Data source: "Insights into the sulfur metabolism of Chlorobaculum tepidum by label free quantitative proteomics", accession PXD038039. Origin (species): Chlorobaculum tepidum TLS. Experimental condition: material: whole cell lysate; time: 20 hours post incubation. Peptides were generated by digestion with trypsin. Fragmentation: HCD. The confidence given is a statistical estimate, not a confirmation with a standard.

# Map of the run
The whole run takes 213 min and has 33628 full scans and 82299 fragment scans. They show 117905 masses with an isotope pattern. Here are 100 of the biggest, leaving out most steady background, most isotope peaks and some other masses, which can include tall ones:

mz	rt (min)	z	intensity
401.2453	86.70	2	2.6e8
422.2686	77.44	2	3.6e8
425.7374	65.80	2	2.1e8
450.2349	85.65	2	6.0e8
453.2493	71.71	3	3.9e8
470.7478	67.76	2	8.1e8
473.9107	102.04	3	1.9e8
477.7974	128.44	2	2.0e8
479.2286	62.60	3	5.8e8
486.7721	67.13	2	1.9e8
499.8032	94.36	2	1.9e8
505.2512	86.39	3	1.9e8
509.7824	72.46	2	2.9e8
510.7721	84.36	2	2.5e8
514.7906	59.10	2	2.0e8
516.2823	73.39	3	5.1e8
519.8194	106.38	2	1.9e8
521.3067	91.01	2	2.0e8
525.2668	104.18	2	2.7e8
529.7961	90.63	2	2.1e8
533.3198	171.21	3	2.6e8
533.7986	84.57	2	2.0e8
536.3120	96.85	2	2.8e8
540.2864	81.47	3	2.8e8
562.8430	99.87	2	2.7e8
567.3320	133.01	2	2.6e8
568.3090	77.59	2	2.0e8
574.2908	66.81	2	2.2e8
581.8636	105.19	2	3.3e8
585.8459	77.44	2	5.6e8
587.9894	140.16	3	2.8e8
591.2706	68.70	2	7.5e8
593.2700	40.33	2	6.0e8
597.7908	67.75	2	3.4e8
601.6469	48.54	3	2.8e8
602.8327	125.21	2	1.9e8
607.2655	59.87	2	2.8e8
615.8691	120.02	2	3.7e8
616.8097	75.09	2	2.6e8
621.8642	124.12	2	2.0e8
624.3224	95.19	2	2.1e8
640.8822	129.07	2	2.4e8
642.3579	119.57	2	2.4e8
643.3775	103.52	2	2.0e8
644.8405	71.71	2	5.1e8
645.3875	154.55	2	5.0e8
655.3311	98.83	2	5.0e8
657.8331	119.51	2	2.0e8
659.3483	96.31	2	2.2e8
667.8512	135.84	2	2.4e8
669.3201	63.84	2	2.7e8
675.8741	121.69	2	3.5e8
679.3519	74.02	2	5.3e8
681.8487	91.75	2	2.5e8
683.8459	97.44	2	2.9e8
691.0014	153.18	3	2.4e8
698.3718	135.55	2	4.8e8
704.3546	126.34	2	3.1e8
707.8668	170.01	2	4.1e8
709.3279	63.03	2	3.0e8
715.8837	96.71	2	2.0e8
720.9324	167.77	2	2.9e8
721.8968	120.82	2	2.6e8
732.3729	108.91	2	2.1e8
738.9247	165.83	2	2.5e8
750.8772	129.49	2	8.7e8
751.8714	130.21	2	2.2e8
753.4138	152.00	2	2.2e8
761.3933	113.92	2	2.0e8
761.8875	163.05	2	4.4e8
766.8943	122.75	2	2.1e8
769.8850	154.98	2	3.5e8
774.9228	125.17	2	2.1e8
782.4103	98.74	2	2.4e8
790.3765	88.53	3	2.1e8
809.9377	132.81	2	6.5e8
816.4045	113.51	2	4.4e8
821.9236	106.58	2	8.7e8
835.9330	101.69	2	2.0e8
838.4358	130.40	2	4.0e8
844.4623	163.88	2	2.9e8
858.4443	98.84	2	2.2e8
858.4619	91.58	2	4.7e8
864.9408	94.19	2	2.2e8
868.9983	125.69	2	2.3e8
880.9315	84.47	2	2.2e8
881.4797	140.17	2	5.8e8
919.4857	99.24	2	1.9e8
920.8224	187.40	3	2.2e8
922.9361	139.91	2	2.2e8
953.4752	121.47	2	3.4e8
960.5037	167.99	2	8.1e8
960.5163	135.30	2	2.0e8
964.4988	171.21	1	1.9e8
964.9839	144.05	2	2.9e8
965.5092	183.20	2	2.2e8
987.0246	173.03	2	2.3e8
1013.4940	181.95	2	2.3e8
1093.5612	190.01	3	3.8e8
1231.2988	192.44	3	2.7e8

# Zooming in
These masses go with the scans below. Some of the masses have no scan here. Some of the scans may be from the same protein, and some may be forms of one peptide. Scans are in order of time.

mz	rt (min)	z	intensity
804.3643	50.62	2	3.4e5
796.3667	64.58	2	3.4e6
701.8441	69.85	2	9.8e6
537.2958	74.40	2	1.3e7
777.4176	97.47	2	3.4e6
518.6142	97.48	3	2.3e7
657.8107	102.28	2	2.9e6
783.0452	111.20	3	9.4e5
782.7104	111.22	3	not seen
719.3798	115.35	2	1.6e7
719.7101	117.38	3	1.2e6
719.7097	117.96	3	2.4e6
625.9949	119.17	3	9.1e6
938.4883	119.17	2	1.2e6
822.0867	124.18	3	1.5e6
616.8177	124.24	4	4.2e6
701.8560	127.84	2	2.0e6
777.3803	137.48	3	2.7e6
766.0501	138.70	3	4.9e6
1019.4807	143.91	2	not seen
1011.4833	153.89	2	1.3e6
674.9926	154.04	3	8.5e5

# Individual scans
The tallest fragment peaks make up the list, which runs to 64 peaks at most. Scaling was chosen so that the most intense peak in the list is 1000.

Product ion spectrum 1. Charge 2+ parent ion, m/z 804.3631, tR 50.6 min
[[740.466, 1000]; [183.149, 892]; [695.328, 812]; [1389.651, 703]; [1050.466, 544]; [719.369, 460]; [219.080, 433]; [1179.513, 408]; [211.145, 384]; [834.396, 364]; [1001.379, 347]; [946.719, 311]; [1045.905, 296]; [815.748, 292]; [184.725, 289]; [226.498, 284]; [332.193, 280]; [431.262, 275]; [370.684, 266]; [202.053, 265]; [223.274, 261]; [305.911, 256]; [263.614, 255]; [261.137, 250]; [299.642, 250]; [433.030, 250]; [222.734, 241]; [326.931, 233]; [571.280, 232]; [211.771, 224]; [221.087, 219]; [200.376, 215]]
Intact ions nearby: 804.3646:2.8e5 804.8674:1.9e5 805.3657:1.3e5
Proposed peptide: AM(+15.99)PLETDDTGTQGAGK, probability 90%
Protein: Transporter (CT1745, Q8KBP0)
Fragment assignments: 695.33 [y14^2+]; 1389.65 [y14]; 1050.47 [y11]; 719.37 [y8]; 219.08 [b2]; 1179.51 [y12]; 834.40 [y9]; 332.19 [y4]

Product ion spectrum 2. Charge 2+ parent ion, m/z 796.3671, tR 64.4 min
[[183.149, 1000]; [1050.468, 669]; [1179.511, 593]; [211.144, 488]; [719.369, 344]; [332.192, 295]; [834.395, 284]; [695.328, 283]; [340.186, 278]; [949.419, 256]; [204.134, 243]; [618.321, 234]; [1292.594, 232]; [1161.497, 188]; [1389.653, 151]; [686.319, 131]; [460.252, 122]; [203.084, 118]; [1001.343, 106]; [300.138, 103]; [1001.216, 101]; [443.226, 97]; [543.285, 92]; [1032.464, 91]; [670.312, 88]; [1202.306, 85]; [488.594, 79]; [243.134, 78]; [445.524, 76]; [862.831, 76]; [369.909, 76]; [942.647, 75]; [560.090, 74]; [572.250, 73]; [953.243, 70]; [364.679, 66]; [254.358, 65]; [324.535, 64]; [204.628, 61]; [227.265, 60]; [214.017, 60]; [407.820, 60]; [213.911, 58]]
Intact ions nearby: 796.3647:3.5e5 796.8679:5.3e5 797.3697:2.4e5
Against scan 1, the neutral mass is about 15.99 Da lighter. Shared peaks include that scan's y4, y8, y9, y11, y12, y14 and y14^2+. Moved by the same mass: that scan's b2 to 203.08.
Proposed peptide: AMPLETDDTGTQGAGK, probability 99%
Protein: Transporter (CT1745, Q8KBP0)
Fragment assignments: 183.15 [internal-PL-CO]; 1050.47 [y11]; 1179.51 [y12]; 211.14 [internal-PL]; 719.37 [y8]; 332.19 [y4]; 834.40 [y9]; 695.33 [y14^2+]; 340.19 [internal-PLE]; 949.42 [y10]; 204.13 [y2]; 618.32 [y7]; 1292.59 [y13]; 1161.50 [y12-H2O]; 1389.65 [y14]; 686.32 [y14-H2O^2+]; 460.25 [y5]; 203.08 [b2]; 300.14 [b3]; 443.23 [y5-NH3]; 543.29 [y6-H2O]; 1032.46 [y11-H2O]; 243.13 [internal-LE]

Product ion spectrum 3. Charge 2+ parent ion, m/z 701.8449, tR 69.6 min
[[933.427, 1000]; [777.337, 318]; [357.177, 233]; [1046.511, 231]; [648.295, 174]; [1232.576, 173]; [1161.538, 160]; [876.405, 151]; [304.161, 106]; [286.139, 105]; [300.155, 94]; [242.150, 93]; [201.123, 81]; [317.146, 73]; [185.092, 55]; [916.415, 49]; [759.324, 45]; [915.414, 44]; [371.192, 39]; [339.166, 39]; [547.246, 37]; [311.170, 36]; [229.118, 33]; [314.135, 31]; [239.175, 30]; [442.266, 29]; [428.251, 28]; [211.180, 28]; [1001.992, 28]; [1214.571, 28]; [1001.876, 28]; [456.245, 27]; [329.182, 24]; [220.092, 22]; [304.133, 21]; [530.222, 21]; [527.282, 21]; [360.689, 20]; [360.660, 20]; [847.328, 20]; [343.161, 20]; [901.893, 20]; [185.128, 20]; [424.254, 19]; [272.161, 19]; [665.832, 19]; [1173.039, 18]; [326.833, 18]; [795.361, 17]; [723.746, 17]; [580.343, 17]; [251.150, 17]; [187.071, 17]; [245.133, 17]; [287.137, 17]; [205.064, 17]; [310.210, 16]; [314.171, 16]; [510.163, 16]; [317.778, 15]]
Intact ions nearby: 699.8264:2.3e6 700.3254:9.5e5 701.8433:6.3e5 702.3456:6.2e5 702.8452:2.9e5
Proposed peptide: AVADIGVETNEER, probability 99%
Protein: Transporter (CT1745, Q8KBP0)
Fragment assignments: 933.43 [y8]; 777.34 [y6]; 357.18 [b4]; 1046.51 [y9]; 648.30 [y5]; 1232.58 [y11]; 1161.54 [y10]; 876.41 [y7]; 304.16 [y2]; 286.14 [internal-VAD]; 300.16 [internal-ADI]; 242.15 [b3]; 201.12 [internal-DI-CO]; 916.42 [y8-H2O iso1]; 759.32 [y6-H2O]; 915.41 [y8-H2O]; 339.17 [b4-H2O]; 547.25 [y4]; 229.12 [internal-DI]; 1214.57 [y11-H2O]; 329.18 [a4]; 530.22 [y4-NH3]; 527.28 [b6]; 187.07 [internal-AD]; 287.14 [y2-NH3]

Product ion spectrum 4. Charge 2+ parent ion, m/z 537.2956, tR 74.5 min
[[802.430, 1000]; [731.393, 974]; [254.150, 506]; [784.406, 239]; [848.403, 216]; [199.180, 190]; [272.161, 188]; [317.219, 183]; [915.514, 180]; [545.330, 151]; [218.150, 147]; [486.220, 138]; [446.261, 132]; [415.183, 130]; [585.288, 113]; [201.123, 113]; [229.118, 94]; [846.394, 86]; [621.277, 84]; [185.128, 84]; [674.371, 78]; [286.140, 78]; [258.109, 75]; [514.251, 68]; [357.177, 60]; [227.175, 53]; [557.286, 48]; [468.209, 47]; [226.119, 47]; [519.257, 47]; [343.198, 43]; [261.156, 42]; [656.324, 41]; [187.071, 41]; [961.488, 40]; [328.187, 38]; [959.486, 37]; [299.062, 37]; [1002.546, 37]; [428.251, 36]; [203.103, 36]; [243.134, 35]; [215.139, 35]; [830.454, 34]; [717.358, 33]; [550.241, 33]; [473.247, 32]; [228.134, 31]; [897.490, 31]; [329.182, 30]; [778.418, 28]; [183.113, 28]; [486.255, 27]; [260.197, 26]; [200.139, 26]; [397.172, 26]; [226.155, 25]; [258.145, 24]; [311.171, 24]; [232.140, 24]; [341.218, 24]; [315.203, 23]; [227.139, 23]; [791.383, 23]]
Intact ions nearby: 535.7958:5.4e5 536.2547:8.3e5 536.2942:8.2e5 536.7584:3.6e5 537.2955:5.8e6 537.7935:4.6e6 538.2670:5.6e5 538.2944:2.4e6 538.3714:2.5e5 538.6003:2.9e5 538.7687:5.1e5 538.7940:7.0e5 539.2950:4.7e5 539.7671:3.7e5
Proposed peptide: ASLAGEVEVAK, probability 99%
Protein: Transporter (CT1745, Q8KBP0)
Fragment assignments: 802.43 [y8]; 731.39 [y7]; 254.15 [b3-H2O]; 272.16 [b3]; 317.22 [y3]; 915.51 [y9]; 545.33 [y5]; 218.15 [y2]; 446.26 [y4]; 415.18 [internal-GEVE]; 201.12 [y2-NH3]; 229.12 [internal-EV]; 185.13 [internal-LA]; 674.37 [y6]; 286.14 [internal-GEV]; 258.11 [internal-AGE]; 357.18 [internal-AGEV]; 343.20 [b4]; 187.07 [internal-GE]; 328.19 [internal-VEV]; 1002.55 [y10]; 428.25 [y4-H2O]; 329.18 [internal-SLAG]; 200.14 [y2-H2O]; 315.20 [a4]
Further peaks fit a co-eluting peptide: ILGGIANM(+15.99)NR (2+), giving 227.18 [b2]; 341.22 [b4]; 550.24 [y4]; 621.28 [y5]; 791.38 [y7]; 848.40 [y8]; 961.49 [y9]

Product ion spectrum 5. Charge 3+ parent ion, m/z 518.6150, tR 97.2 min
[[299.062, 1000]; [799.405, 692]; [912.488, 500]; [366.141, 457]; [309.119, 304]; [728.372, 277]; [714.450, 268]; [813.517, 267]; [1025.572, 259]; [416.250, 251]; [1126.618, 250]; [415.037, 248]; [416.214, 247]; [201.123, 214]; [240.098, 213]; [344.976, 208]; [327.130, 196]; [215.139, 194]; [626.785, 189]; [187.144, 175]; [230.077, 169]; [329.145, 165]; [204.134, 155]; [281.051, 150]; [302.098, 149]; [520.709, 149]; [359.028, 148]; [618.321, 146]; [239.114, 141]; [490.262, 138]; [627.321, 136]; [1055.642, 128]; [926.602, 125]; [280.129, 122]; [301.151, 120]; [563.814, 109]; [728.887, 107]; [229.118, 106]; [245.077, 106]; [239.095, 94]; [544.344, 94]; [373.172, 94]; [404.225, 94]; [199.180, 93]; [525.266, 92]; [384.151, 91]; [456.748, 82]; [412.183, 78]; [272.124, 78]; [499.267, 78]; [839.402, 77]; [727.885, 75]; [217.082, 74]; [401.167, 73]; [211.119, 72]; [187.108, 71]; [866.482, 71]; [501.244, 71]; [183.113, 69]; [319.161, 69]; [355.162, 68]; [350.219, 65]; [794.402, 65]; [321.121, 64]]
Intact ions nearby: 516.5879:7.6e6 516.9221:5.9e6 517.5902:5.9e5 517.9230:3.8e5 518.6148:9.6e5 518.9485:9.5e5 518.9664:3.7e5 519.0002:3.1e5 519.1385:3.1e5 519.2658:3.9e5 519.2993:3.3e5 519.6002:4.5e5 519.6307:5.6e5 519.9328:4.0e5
Proposed peptide: VGGDVTLIATHTVDR, probability 99%
Protein: Transporter (CT1745, Q8KBP0)
Fragment assignments: 799.41 [y7]; 912.49 [y8]; 728.37 [y6]; 1025.57 [y9]; 1126.62 [y10]; 230.08 [internal-GGD]; 329.15 [b4]; 490.26 [y4]; 627.32 [y5]; 301.15 [a4]; 563.81 [y10^2+]; 373.17 [internal-GDVT]; 456.75 [y8^2+]; 272.12 [internal-GDV]; 727.89 [y14^2+]

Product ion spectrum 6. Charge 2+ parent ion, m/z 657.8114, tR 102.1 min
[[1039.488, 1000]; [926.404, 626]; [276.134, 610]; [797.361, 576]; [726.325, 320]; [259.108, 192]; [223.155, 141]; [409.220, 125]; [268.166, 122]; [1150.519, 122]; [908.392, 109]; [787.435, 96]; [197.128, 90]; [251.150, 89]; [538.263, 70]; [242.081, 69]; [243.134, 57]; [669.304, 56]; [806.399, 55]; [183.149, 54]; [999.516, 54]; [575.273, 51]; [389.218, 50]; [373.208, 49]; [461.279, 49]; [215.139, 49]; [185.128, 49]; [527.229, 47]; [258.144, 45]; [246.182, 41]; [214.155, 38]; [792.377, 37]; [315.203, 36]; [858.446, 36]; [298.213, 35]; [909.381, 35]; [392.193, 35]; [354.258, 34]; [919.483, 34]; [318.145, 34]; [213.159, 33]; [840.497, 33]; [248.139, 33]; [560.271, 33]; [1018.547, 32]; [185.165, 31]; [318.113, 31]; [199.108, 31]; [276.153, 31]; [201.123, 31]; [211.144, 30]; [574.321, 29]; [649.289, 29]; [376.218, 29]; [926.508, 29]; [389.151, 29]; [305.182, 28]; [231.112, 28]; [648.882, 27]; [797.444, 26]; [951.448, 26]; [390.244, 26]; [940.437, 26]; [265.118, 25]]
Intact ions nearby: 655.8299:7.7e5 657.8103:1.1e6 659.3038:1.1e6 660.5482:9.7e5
Proposed peptide: FQIEAGMEYAR, probability 99%
Protein: Transporter (CT1745, Q8KBP0)
Fragment assignments: 1039.49 [y9]; 926.40 [y8]; 276.13 [b2]; 797.36 [y7]; 726.33 [y6]; 259.11 [b2-NH3]; 409.22 [y3]; 1150.52 [y10-NH3]; 908.39 [y8-H2O]; 538.26 [y4]; 243.13 [internal-IE]; 669.30 [y5]; 575.27 [y10-H2O^2+]; 389.22 [b3]; 215.14 [internal-IE-CO]; 909.38 [y8-NH3]; 392.19 [y3-NH3]; 248.14 [a2]; 318.11 [internal-GME]; 389.15 [internal-EAGM]

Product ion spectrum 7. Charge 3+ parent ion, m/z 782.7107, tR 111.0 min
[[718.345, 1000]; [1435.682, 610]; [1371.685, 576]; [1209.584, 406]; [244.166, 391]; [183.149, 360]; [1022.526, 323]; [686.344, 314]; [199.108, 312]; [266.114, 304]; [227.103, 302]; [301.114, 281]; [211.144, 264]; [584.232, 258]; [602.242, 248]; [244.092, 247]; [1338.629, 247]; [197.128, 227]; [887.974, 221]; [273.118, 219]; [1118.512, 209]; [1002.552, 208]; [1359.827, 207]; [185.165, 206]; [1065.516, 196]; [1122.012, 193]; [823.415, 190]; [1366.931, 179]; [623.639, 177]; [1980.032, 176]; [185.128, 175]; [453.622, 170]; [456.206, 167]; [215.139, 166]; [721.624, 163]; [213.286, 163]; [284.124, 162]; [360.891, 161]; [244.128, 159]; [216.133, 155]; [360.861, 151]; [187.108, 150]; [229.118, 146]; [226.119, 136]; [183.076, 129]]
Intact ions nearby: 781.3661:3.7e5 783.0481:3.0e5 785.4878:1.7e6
Proposed peptide: EATGNEVPLPETMEEIM(+15.99)SKPK, probability 60%; or EATGNEVPLPETM(+15.99)EEIMSKPK, probability 30%
Protein: Threonine synthase (thrC, Q8KAW6)
Fragment assignments for the leading candidate: 718.35 [y12^2+]; 1435.68 [y12]; 1371.69 [y12-CH4SO]; 1209.58 [y10]; 244.17 [y2]; 686.34 [y12-CH4SO^2+]; 301.11 [internal-GNE]; 584.23 [b6-H2O]; 602.24 [b6]; 1338.63 [y11]; 273.12 [internal-TGN]; 823.42 [y14^2+]; 284.12 [b3-H2O]; 183.08 [b2-H2O]

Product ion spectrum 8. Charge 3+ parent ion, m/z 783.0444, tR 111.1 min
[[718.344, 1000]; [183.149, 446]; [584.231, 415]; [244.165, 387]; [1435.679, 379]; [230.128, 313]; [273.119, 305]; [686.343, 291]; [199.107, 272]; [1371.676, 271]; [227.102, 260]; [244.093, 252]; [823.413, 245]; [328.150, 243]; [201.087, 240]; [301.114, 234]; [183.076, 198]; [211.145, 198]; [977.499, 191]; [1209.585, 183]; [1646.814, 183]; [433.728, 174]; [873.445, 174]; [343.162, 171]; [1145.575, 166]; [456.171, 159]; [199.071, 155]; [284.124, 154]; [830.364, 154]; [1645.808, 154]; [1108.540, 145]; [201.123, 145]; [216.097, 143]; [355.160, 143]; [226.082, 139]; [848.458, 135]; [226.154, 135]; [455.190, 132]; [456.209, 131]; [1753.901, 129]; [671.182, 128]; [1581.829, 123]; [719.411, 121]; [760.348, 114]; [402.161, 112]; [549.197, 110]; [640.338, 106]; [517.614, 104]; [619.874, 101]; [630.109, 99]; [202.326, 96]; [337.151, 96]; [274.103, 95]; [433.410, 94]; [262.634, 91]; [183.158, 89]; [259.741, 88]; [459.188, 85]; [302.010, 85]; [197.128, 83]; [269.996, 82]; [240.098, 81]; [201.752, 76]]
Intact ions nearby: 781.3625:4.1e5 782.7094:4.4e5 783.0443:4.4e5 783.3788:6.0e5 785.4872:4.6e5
Proposed peptide: EATGNEVPLPETMEEIM(+15.99)SKPK with an M+1 precursor, probability 90%
Protein: Threonine synthase (thrC, Q8KAW6)
Fragment assignments: 718.34 [y12^2+]; 584.23 [b6-H2O]; 244.17 [y2]; 1435.68 [y12]; 273.12 [internal-TGN]; 686.34 [y12-CH4SO^2+]; 1371.68 [y12-CH4SO]; 823.41 [y14^2+]; 328.15 [internal-PET]; 201.09 [b2]; 301.11 [internal-GNE]; 183.08 [b2-H2O]; 977.50 [y8]; 1209.59 [y10]; 1646.81 [y14 iso1]; 343.16 [internal-NEV]; 456.17 [b5-NH3]; 284.12 [b3-H2O]; 1645.81 [y14]; 1108.54 [y9]; 848.46 [y7]; 226.15 [y2-H2O]; 455.19 [b5-H2O]; 719.41 [y6]; 402.16 [internal-TGNE]; 459.19 [internal-PETM]

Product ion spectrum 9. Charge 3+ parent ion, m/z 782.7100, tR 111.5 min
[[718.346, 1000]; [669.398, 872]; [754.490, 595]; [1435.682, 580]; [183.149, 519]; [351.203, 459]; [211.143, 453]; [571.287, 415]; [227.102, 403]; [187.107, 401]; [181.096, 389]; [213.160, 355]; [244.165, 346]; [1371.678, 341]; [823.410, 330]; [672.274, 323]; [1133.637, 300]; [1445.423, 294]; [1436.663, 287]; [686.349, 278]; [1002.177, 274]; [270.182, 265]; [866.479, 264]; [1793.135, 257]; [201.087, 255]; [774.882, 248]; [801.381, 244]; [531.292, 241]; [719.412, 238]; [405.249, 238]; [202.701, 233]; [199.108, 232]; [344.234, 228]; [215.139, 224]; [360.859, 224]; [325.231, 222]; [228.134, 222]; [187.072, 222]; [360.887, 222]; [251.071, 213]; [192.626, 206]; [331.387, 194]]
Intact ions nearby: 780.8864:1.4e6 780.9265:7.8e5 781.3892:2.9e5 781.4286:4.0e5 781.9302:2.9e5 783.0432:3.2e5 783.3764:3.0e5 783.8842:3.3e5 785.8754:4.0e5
Proposed peptide: EATGNEVPLPETMEEIM(+15.99)SKPK, probability 85%
Protein: Threonine synthase (thrC, Q8KAW6)
Fragment assignments: 718.35 [y12^2+]; 1435.68 [y12]; 351.20 [y6-H2O^2+]; 244.17 [y2]; 1371.68 [y12-CH4SO]; 823.41 [y14^2+]; 686.35 [y12-CH4SO^2+]; 201.09 [b2]; 774.88 [y13^2+]; 719.41 [y6]

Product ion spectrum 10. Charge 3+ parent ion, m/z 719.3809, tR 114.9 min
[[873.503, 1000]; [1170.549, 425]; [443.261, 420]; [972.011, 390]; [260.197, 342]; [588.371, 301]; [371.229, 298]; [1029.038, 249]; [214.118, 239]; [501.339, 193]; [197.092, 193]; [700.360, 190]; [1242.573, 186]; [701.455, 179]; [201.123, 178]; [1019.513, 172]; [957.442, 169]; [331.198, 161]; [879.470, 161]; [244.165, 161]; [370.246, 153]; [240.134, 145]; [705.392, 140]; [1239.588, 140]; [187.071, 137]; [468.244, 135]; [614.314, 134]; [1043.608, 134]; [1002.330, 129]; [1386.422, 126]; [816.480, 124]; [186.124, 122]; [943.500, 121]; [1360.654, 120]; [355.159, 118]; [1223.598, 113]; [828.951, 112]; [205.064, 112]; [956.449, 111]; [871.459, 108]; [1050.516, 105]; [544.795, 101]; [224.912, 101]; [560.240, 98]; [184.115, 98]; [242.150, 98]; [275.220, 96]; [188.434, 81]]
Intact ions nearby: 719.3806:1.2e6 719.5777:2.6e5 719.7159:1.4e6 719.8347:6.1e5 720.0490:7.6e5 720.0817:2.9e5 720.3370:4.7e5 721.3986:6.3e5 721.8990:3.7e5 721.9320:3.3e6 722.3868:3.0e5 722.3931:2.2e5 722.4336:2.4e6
Proposed peptide: VNGQTVRDENGIGDLSLQLK, probability 99%
Protein: Transporter (CT1745, Q8KBP0)
Fragment assignments: 873.50 [y8]; 1170.55 [b11]; 972.01 [y18^2+]; 260.20 [y2]; 588.37 [y5]; 371.23 [y3-NH3]; 1029.04 [y19^2+]; 214.12 [b2]; 501.34 [y4]; 197.09 [b2-NH3]; 701.46 [y6]; 201.12 [internal-TV]; 879.47 [y16^2+]; 370.25 [y3-H2O]; 1043.61 [y10]; 816.48 [y7]; 186.12 [a2]; 943.50 [y17^2+]; 828.95 [y15^2+]; 242.15 [internal-LQ]

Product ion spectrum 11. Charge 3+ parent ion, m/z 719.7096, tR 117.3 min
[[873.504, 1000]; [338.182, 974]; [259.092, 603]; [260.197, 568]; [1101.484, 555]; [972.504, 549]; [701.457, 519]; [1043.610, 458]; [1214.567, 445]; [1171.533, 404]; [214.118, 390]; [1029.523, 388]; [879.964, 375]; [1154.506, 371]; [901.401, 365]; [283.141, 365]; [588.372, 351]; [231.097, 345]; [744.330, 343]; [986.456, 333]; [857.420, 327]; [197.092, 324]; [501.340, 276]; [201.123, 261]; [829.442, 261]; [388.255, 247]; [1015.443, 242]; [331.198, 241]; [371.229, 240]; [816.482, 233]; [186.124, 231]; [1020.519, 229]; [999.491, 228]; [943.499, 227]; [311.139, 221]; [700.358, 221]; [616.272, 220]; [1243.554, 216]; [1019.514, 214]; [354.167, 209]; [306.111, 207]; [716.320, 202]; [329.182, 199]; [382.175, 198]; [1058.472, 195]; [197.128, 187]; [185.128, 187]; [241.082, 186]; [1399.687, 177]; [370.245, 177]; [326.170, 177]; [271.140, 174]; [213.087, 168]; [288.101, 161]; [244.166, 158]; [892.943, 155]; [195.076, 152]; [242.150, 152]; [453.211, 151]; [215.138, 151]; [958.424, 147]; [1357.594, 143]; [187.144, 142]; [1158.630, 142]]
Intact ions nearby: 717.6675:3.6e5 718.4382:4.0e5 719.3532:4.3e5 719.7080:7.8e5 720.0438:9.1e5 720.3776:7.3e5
Against scan 10, the neutral mass is about 0.99 Da heavier. Shared peaks include scan 10's b2, y2, y4, y5, y6, y7, y8 and y10. Shifted by that mass, divided by the ion's charge: that scan's b11 to 1171.53, y15^2+ to 829.44, y16^2+ to 879.96, y18^2+ to 972.50, y19^2+ to 1029.52.
Proposed peptide: VNGQTVRDEN(+0.98)GIGDLSLQLK, probability 99%
Protein: Transporter (CT1745, Q8KBP0)
Fragment assignments: 873.50 [y8]; 260.20 [y2]; 972.50 [y18^2+]; 701.46 [y6]; 1043.61 [y10]; 1171.53 [b11]; 214.12 [b2]; 1029.52 [y19^2+]; 879.96 [y16^2+]; 1154.51 [b11-NH3]; 588.37 [y5]; 197.09 [b2-NH3]; 501.34 [y4]; 201.12 [internal-TV]; 829.44 [y15^2+]; 388.26 [y3]; 371.23 [y3-NH3]; 816.48 [y7]; 186.12 [a2]; 1020.52 [y19-H2O^2+]; 999.49 [b9]; 329.18 [internal-QTV]; 382.18 [b4-NH3]; 370.25 [y3-H2O]; 271.14 [b3]; 242.15 [internal-LQ]; 1158.63 [y11]

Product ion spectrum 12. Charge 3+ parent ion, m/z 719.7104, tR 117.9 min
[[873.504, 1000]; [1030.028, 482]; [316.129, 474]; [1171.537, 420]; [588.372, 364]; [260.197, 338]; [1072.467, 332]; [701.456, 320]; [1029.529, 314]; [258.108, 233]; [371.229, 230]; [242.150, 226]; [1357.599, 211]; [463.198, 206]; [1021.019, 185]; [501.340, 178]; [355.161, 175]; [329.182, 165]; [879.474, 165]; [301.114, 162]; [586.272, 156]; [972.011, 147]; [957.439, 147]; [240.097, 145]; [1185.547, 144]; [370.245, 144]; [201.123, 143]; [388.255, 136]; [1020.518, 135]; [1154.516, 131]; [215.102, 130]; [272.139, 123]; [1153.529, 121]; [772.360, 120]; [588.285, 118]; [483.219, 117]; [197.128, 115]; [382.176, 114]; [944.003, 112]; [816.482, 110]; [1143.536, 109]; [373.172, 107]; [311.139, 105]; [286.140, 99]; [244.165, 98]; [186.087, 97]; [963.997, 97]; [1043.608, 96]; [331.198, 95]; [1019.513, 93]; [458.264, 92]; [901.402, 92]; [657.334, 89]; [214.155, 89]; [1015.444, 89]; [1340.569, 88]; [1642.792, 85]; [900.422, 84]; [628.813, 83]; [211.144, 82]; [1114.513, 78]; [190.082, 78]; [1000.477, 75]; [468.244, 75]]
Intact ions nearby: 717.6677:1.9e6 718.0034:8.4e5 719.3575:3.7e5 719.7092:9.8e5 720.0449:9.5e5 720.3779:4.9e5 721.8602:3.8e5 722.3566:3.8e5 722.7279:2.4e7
The same precursor as scan 11. A modification may sit on another residue here, which would move the fragments between the two sites. The peaks in common include scan 11's y3, y4, y5, y6, y7, y8, y10 and y19^2+.
Proposed peptide: VN(+0.98)GQTVRDENGIGDLSLQLK, probability 99%
Protein: Transporter (CT1745, Q8KBP0)
Fragment assignments: 873.50 [y8]; 1030.03 [y19^2+ iso1]; 1171.54 [b11]; 588.37 [y5]; 260.20 [y2]; 701.46 [y6]; 1029.53 [y19^2+]; 371.23 [y3-NH3]; 242.15 [internal-LQ]; 1021.02 [y19-NH3^2+]; 501.34 [y4]; 329.18 [internal-QTV]; 879.47 [y16^2+]; 301.11 [internal-N(+0.98)GQ]; 586.27 [b11^2+]; 972.01 [y18^2+]; 370.25 [y3-H2O]; 201.12 [internal-TV]; 388.26 [y3]; 1020.52 [y19-H2O^2+]; 1154.52 [b11-NH3]; 215.10 [b2]; 1153.53 [b11-H2O]; 483.22 [b5-H2O]; 382.18 [b4-H2O]; 816.48 [y7]; 1143.54 [a11]; 373.17 [internal-GDLS]; 286.14 [internal-IGD]; 186.09 [internal-GQ]; 1043.61 [y10]; 214.16 [internal-LQ-CO]; 1114.51 [b10]; 1000.48 [b9]

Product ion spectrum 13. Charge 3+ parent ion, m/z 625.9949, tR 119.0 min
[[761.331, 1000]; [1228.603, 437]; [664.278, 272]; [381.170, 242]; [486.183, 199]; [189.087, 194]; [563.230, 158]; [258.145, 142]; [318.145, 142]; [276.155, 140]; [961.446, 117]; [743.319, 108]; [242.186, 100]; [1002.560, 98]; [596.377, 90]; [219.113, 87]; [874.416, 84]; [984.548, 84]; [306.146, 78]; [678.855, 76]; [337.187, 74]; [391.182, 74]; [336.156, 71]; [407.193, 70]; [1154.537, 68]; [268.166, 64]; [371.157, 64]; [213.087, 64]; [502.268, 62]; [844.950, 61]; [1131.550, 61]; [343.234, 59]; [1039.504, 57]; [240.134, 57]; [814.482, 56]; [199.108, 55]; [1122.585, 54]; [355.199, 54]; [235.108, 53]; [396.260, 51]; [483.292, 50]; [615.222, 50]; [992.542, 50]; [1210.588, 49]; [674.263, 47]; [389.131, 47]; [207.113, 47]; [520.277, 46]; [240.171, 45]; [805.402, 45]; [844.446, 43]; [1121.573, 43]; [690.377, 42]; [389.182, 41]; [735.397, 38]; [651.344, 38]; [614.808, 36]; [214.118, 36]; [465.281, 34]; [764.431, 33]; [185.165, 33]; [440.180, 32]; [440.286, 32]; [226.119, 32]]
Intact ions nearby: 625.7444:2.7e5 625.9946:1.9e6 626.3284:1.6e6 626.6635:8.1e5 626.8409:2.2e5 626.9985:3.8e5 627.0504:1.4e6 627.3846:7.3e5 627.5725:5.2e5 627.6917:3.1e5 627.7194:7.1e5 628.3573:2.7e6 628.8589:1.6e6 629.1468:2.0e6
Proposed peptide: TSFALKPGISLPTGDDEK, probability 99%
Protein: Transporter (CT1745, Q8KBP0)
Fragment assignments: 761.33 [y7]; 1228.60 [y12]; 664.28 [y6]; 381.17 [y7^2+]; 486.18 [internal-PTGDD]; 189.09 [b2]; 563.23 [y5]; 258.15 [y2-H2O]; 318.15 [b3-H2O]; 276.16 [y2]; 961.45 [y9]; 743.32 [y7-H2O]; 242.19 [internal-LK]; 1002.56 [b10]; 219.11 [internal-FA]; 874.42 [y8]; 984.55 [b10-H2O]; 306.15 [internal-SFA]; 678.86 [y13^2+]; 391.18 [y3]; 336.16 [b3]; 407.19 [b4]; 268.17 [internal-PGI]; 371.16 [internal-PTGD]; 502.27 [b5-H2O]; 844.95 [y16^2+ iso1]; 1131.55 [y11]; 199.11 [internal-PT]; 355.20 [internal-PGIS]; 235.11 [internal-SF]; 396.26 [internal-LKPG]; 615.22 [internal-PTGDDE]; 1210.59 [y12-H2O]; 389.13 [internal-TGDD]; 207.11 [internal-SF-CO]; 520.28 [b5]; 844.45 [y16^2+]; 389.18 [b4-H2O]; 735.40 [y14^2+]; 614.81 [y12^2+]

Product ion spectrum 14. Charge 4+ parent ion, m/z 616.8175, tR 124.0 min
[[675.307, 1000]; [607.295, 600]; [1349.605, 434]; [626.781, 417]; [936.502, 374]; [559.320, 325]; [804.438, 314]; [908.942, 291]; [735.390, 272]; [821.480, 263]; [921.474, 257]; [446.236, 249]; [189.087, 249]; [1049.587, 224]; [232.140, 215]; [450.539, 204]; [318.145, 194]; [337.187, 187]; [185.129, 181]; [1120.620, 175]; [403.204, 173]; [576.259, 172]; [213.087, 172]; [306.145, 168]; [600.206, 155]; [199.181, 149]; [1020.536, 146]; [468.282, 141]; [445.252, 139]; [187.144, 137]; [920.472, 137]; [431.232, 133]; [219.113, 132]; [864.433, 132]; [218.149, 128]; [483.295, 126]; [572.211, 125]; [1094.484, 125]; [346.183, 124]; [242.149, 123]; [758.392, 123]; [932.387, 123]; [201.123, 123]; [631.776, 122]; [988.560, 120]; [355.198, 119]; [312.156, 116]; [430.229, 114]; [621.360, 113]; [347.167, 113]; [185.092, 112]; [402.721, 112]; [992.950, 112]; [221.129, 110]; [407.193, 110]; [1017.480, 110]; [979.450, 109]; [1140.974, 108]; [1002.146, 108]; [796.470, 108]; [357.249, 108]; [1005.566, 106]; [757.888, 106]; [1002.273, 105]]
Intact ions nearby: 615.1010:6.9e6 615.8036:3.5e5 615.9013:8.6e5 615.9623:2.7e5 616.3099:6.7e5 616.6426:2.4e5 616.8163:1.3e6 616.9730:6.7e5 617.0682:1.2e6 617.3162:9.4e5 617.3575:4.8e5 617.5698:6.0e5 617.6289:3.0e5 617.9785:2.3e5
Relative to scan 13, this peptide measures about 588.28 Da heavier. The peaks in common include that scan's b2 and b4. Shifted by that mass, divided by the ion's charge: scan 13's y2 to 864.43 (y8 here), y3 to 979.45 (y9 here), y7 to 1349.61 (y13 here), y7^2+ to 675.31 (y13^2+ here), y12^2+ to 908.94 (y18^2+ here).
Proposed peptide: TSFALKPGISLPTGDDEKGFGNGR, probability 99%
Protein: Transporter (CT1745, Q8KBP0)
Fragment assignments: 675.31 [y13^2+]; 607.30 [y6]; 1349.61 [y13]; 626.78 [y12^2+]; 908.94 [y18^2+]; 735.39 [y7]; 189.09 [b2]; 232.14 [y2]; 450.54 [y13^3+]; 318.15 [b3-H2O]; 185.13 [internal-AL]; 403.20 [y4]; 576.26 [y11^2+]; 306.15 [internal-SFA]; 1020.54 [y20-H2O^2+]; 468.28 [internal-PGISL]; 920.47 [b18-H2O^2+]; 219.11 [internal-FA]; 864.43 [y8]; 1094.48 [y10]; 346.18 [y3]; 201.12 [internal-IS]; 355.20 [internal-PGIS]; 407.19 [b4]; 979.45 [y9]

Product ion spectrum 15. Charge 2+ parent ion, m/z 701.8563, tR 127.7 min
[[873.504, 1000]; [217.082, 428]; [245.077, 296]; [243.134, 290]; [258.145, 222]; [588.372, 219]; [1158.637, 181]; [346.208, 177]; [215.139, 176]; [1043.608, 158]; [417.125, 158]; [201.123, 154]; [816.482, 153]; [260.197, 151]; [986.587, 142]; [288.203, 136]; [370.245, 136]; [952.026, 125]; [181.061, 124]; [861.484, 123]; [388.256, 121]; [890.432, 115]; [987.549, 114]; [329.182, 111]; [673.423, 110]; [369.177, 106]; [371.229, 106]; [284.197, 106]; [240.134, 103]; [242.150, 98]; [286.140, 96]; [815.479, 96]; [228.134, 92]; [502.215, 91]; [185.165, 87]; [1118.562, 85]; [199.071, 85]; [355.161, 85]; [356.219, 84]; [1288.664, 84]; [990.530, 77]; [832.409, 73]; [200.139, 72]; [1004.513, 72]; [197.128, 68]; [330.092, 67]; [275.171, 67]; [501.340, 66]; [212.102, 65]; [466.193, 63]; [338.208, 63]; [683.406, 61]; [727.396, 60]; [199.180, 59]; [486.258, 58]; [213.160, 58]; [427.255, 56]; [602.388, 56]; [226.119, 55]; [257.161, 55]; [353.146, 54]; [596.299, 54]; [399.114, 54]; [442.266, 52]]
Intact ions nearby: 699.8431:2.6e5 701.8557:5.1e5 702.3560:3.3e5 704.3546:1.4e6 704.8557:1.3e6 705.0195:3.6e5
Relative to scan 11, this peptide measures about 754.41 Da lighter. Recurring here: scan 11's y2, y3, y4, y5, y7, y8, y10 and y11. Shifted by that mass: that scan's b9 to 245.08 (b2 here), b11 to 417.13 (b4 here).
Proposed peptide: DEN(+0.98)GIGDLSLQLK, probability 99%
Protein: Transporter (CT1745, Q8KBP0)
Fragment assignments: 873.50 [y8]; 217.08 [a2]; 245.08 [b2]; 588.37 [y5]; 1158.64 [y11]; 1043.61 [y10]; 417.13 [b4]; 201.12 [internal-LS]; 816.48 [y7]; 260.20 [y2]; 986.59 [y9]; 370.25 [y3-H2O]; 388.26 [y3]; 329.18 [internal-SLQ]; 371.23 [y3-NH3]; 242.15 [internal-LQ]; 286.14 [internal-N(+0.98)GI]; 228.13 [internal-GIG]; 501.34 [y4]; 399.11 [b4-H2O]; 442.27 [internal-LSLQ]

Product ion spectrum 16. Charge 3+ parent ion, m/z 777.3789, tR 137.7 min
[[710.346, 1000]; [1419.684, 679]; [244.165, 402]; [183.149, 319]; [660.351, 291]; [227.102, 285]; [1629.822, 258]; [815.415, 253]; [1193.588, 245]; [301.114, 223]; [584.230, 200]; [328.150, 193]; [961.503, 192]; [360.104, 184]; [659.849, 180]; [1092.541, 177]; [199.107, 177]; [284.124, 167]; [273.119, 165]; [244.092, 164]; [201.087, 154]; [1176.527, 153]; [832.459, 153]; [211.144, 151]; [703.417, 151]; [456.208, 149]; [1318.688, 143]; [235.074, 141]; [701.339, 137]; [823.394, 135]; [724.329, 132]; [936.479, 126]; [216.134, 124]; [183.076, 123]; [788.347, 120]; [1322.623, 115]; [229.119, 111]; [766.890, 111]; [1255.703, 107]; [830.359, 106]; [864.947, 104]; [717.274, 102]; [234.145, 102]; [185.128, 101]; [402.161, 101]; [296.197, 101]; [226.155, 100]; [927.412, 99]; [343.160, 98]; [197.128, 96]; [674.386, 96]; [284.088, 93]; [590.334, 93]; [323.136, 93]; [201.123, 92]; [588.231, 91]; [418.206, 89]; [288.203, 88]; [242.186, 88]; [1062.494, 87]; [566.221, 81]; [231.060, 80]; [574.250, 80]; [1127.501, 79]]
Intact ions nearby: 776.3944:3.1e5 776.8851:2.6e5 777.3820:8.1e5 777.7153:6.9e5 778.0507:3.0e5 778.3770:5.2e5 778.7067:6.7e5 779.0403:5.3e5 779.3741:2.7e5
Relative to scan 9, this peptide measures about 15.99 Da lighter. Recurring here: that scan's b2 and y2. Moved by the same mass, divided by the ion's charge: that scan's y6 to 703.42, y12 to 1419.68, y12^2+ to 710.35, y13^2+ to 766.89, y14^2+ to 815.42.
Proposed peptide: EATGNEVPLPETMEEIMSKPK, probability 99%
Protein: Threonine synthase (thrC, Q8KAW6)
Fragment assignments: 710.35 [y12^2+]; 1419.68 [y12]; 244.17 [y2]; 183.15 [internal-PL-CO]; 227.10 [internal-PE]; 1629.82 [y14]; 815.42 [y14^2+]; 1193.59 [y10]; 301.11 [internal-GNE]; 584.23 [b6-H2O]; 328.15 [internal-PET]; 961.50 [y8]; 1092.54 [y9]; 199.11 [internal-PE-CO]; 284.12 [b3-H2O]; 273.12 [internal-TGN]; 244.09 [internal-NE]; 201.09 [b2]; 832.46 [y7]; 211.14 [internal-PL]; 703.42 [y6]; 701.34 [y12-H2O^2+]; 216.13 [internal-SK]; 183.08 [b2-H2O]; 1322.62 [y11]; 229.12 [internal-EV]; 766.89 [y13^2+]; 864.95 [y15^2+]; 717.27 [internal-PETMEE]; 402.16 [internal-TGNE]; 226.16 [y2-H2O]; 343.16 [internal-NEV]; 197.13 [internal-VP]; 590.33 [y5]; 201.12 [internal-EV-CO]; 588.23 [internal-PETME]

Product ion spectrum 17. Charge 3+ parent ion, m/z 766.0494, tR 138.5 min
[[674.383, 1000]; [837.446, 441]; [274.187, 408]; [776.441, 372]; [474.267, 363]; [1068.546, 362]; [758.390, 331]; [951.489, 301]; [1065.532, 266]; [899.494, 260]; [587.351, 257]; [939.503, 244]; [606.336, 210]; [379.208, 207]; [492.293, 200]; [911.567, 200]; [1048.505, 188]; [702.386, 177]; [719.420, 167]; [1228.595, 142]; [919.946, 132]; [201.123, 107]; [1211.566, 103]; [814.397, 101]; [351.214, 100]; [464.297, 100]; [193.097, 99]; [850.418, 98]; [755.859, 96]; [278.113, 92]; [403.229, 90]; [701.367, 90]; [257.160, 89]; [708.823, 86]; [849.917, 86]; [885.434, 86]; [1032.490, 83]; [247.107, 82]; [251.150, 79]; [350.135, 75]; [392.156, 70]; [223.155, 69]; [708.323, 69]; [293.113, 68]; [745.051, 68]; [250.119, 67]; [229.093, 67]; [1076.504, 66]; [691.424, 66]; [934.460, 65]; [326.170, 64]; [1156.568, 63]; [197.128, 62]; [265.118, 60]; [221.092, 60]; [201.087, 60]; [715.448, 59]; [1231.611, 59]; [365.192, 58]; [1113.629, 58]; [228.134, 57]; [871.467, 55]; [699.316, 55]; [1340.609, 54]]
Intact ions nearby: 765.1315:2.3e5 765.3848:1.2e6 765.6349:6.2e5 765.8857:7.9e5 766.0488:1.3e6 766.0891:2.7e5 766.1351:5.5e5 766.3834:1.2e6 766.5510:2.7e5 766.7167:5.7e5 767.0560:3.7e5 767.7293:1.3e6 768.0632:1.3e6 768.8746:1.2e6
Proposed peptide: GALHLNLGYEYNNYSIAEVR, probability 99%
Protein: Transporter (CT1745, Q8KBP0)
Fragment assignments: 674.38 [y6]; 837.45 [y7]; 274.19 [y2]; 776.44 [b8]; 474.27 [y4]; 1068.55 [b10]; 951.49 [y8]; 1065.53 [y9]; 587.35 [y5]; 939.50 [b9]; 606.34 [b6]; 379.21 [b4]; 492.29 [b5]; 1048.51 [y9-NH3]; 702.39 [b7-NH3]; 719.42 [b7]; 1228.60 [y10]; 201.12 [internal-SI]; 1211.57 [y10-NH3]; 351.21 [a4]; 464.30 [a5]; 193.10 [internal-GY-CO]; 278.11 [internal-YN]; 403.23 [y3]; 257.16 [y2-NH3]; 251.15 [internal-LH]; 350.14 [internal-GYE]; 392.16 [internal-YNN]; 223.16 [internal-LH-CO]; 293.11 [internal-YE]; 250.12 [internal-YN-CO]; 229.09 [internal-NN]; 691.42 [a7]; 934.46 [y8-NH3]; 265.12 [internal-YE-CO]; 221.09 [internal-GY]; 201.09 [internal-AE]; 1231.61 [b11]; 365.19 [internal-HLN]; 228.13 [internal-LN]; 1340.61 [y11-NH3]

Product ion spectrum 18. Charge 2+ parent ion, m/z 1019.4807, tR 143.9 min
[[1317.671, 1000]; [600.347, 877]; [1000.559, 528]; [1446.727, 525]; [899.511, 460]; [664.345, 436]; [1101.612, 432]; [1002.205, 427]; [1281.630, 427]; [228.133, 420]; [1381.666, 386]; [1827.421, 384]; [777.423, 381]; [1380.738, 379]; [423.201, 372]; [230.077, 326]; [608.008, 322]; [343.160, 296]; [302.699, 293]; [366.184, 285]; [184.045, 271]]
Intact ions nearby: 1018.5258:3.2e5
Proposed peptide: GGLNDAETDTTWLAGITM(+15.99)R, probability 90%
Protein: Transporter (CT1745, Q8KBP0)
Fragment assignments: 1317.67 [y12-CH4SO]; 600.35 [y6-CH4SO]; 664.35 [y6]; 228.13 [b3]; 1381.67 [y12]; 777.42 [y7]; 423.20 [y3]; 343.16 [internal-LND]

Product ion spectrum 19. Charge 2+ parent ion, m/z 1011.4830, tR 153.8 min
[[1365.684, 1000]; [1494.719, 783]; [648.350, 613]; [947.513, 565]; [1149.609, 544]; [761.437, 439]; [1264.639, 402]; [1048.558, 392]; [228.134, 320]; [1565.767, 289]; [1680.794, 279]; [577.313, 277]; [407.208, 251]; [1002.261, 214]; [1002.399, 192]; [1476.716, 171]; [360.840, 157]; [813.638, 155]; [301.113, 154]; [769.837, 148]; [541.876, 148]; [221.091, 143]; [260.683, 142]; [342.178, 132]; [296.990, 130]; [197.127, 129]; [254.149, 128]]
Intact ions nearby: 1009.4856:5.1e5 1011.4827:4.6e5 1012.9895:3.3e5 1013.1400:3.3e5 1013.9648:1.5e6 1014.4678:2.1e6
Compared with scan 18, the neutral mass is about 16.00 Da lighter. Recurring here: that scan's b3. Shifted by that mass: scan 18's y3 to 407.21, y6 to 648.35, y7 to 761.44, y12 to 1365.68.
Proposed peptide: GGLNDAETDTTWLAGITMR, probability 99%
Protein: Transporter (CT1745, Q8KBP0)
Fragment assignments: 1365.68 [y12]; 1494.72 [y13]; 648.35 [y6]; 947.51 [y8]; 1149.61 [y10]; 761.44 [y7]; 1264.64 [y11]; 1048.56 [y9]; 228.13 [b3]; 1565.77 [y14]; 1680.79 [y15]; 577.31 [y5]; 407.21 [y3]; 1476.72 [y13-H2O]; 301.11 [internal-NDA]; 342.18 [b4]

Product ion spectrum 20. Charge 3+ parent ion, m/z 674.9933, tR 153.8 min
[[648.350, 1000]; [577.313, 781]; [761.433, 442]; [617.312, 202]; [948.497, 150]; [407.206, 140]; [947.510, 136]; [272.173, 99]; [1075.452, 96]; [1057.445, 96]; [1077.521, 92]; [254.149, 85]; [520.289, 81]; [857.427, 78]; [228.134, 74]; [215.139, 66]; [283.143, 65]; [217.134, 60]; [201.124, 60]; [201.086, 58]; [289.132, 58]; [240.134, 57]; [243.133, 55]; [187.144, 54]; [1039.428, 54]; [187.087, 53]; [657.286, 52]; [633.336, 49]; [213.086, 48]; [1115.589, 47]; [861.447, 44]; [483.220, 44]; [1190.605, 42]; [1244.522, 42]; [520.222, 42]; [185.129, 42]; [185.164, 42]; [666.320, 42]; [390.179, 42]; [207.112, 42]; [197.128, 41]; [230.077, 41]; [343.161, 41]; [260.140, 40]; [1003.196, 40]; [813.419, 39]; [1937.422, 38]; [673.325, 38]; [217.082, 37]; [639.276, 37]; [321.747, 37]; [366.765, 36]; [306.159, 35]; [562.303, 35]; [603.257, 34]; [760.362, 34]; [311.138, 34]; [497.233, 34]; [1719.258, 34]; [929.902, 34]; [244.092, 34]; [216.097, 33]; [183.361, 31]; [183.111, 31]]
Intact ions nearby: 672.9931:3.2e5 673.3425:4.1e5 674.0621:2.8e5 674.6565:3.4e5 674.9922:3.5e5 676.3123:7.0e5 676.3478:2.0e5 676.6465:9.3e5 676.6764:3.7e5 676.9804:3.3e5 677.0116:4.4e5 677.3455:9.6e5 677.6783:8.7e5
Proposed peptide: GGLNDAETDTTWLAGITMR with an M+1 precursor, probability 99%
Protein: Transporter (CT1745, Q8KBP0)
Fragment assignments: 648.35 [y6]; 577.31 [y5]; 761.43 [y7]; 407.21 [y3]; 947.51 [y8]; 1075.45 [b11]; 1057.45 [b11-H2O]; 520.29 [y4]; 228.13 [b3]; 215.14 [internal-IT]; 201.09 [internal-AE]; 289.13 [y2-NH3]; 187.14 [internal-IT-CO]; 657.29 [b7]; 185.13 [internal-LA]; 390.18 [y3-NH3]; 197.13 [internal-IT-H2O]; 230.08 [internal-ND]; 343.16 [internal-LND]; 217.08 [internal-TD]; 639.28 [b7-H2O]; 306.16 [y2]

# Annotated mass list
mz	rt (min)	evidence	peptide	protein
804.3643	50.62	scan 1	AM(+15.99)PLETDDTGTQGAGK	Transporter (Q8KBP0)
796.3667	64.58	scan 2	AMPLETDDTGTQGAGK	Transporter (Q8KBP0)
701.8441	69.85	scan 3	AVADIGVETNEER	Transporter (Q8KBP0)
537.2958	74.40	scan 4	ASLAGEVEVAK	Transporter (Q8KBP0)
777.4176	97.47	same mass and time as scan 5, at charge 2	VGGDVTLIATHTVDR	Transporter (Q8KBP0)
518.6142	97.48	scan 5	VGGDVTLIATHTVDR	Transporter (Q8KBP0)
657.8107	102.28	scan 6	FQIEAGMEYAR	Transporter (Q8KBP0)
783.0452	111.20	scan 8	EATGNEVPLPETMEEIM(+15.99)SKPK with an M+1 precursor	thrC
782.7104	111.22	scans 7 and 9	EATGNEVPLPETMEEIM(+15.99)SKPK	thrC
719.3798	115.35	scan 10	VNGQTVRDENGIGDLSLQLK	Transporter (Q8KBP0)
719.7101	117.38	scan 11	VNGQTVRDEN(+0.98)GIGDLSLQLK	Transporter (Q8KBP0)
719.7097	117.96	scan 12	VN(+0.98)GQTVRDENGIGDLSLQLK	Transporter (Q8KBP0)
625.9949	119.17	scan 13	TSFALKPGISLPTGDDEK	Transporter (Q8KBP0)
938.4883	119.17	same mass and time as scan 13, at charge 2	TSFALKPGISLPTGDDEK	Transporter (Q8KBP0)
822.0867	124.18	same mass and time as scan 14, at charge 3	TSFALKPGISLPTGDDEKGFGNGR	Transporter (Q8KBP0)
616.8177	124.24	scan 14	TSFALKPGISLPTGDDEKGFGNGR	Transporter (Q8KBP0)
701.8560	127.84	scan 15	DEN(+0.98)GIGDLSLQLK	Transporter (Q8KBP0)
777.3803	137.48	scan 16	EATGNEVPLPETMEEIMSKPK	thrC
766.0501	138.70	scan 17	GALHLNLGYEYNNYSIAEVR	Transporter (Q8KBP0)
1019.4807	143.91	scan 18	GGLNDAETDTTWLAGITM(+15.99)R	Transporter (Q8KBP0)
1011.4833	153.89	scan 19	GGLNDAETDTTWLAGITMR	Transporter (Q8KBP0)
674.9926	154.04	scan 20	GGLNDAETDTTWLAGITMR with an M+1 precursor	Transporter (Q8KBP0)

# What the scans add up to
- Scans 1, 2, 3, 4, 5, 6, 10, 11, 12, 13, 14, 15, 17, 18, 19 and 20: 11 peptides of Transporter (CT1745, Q8KBP0). These scans cover residues 25-51, 95-114, 125-183, 193-203, 207-219 and 248-266 of its 267 residues.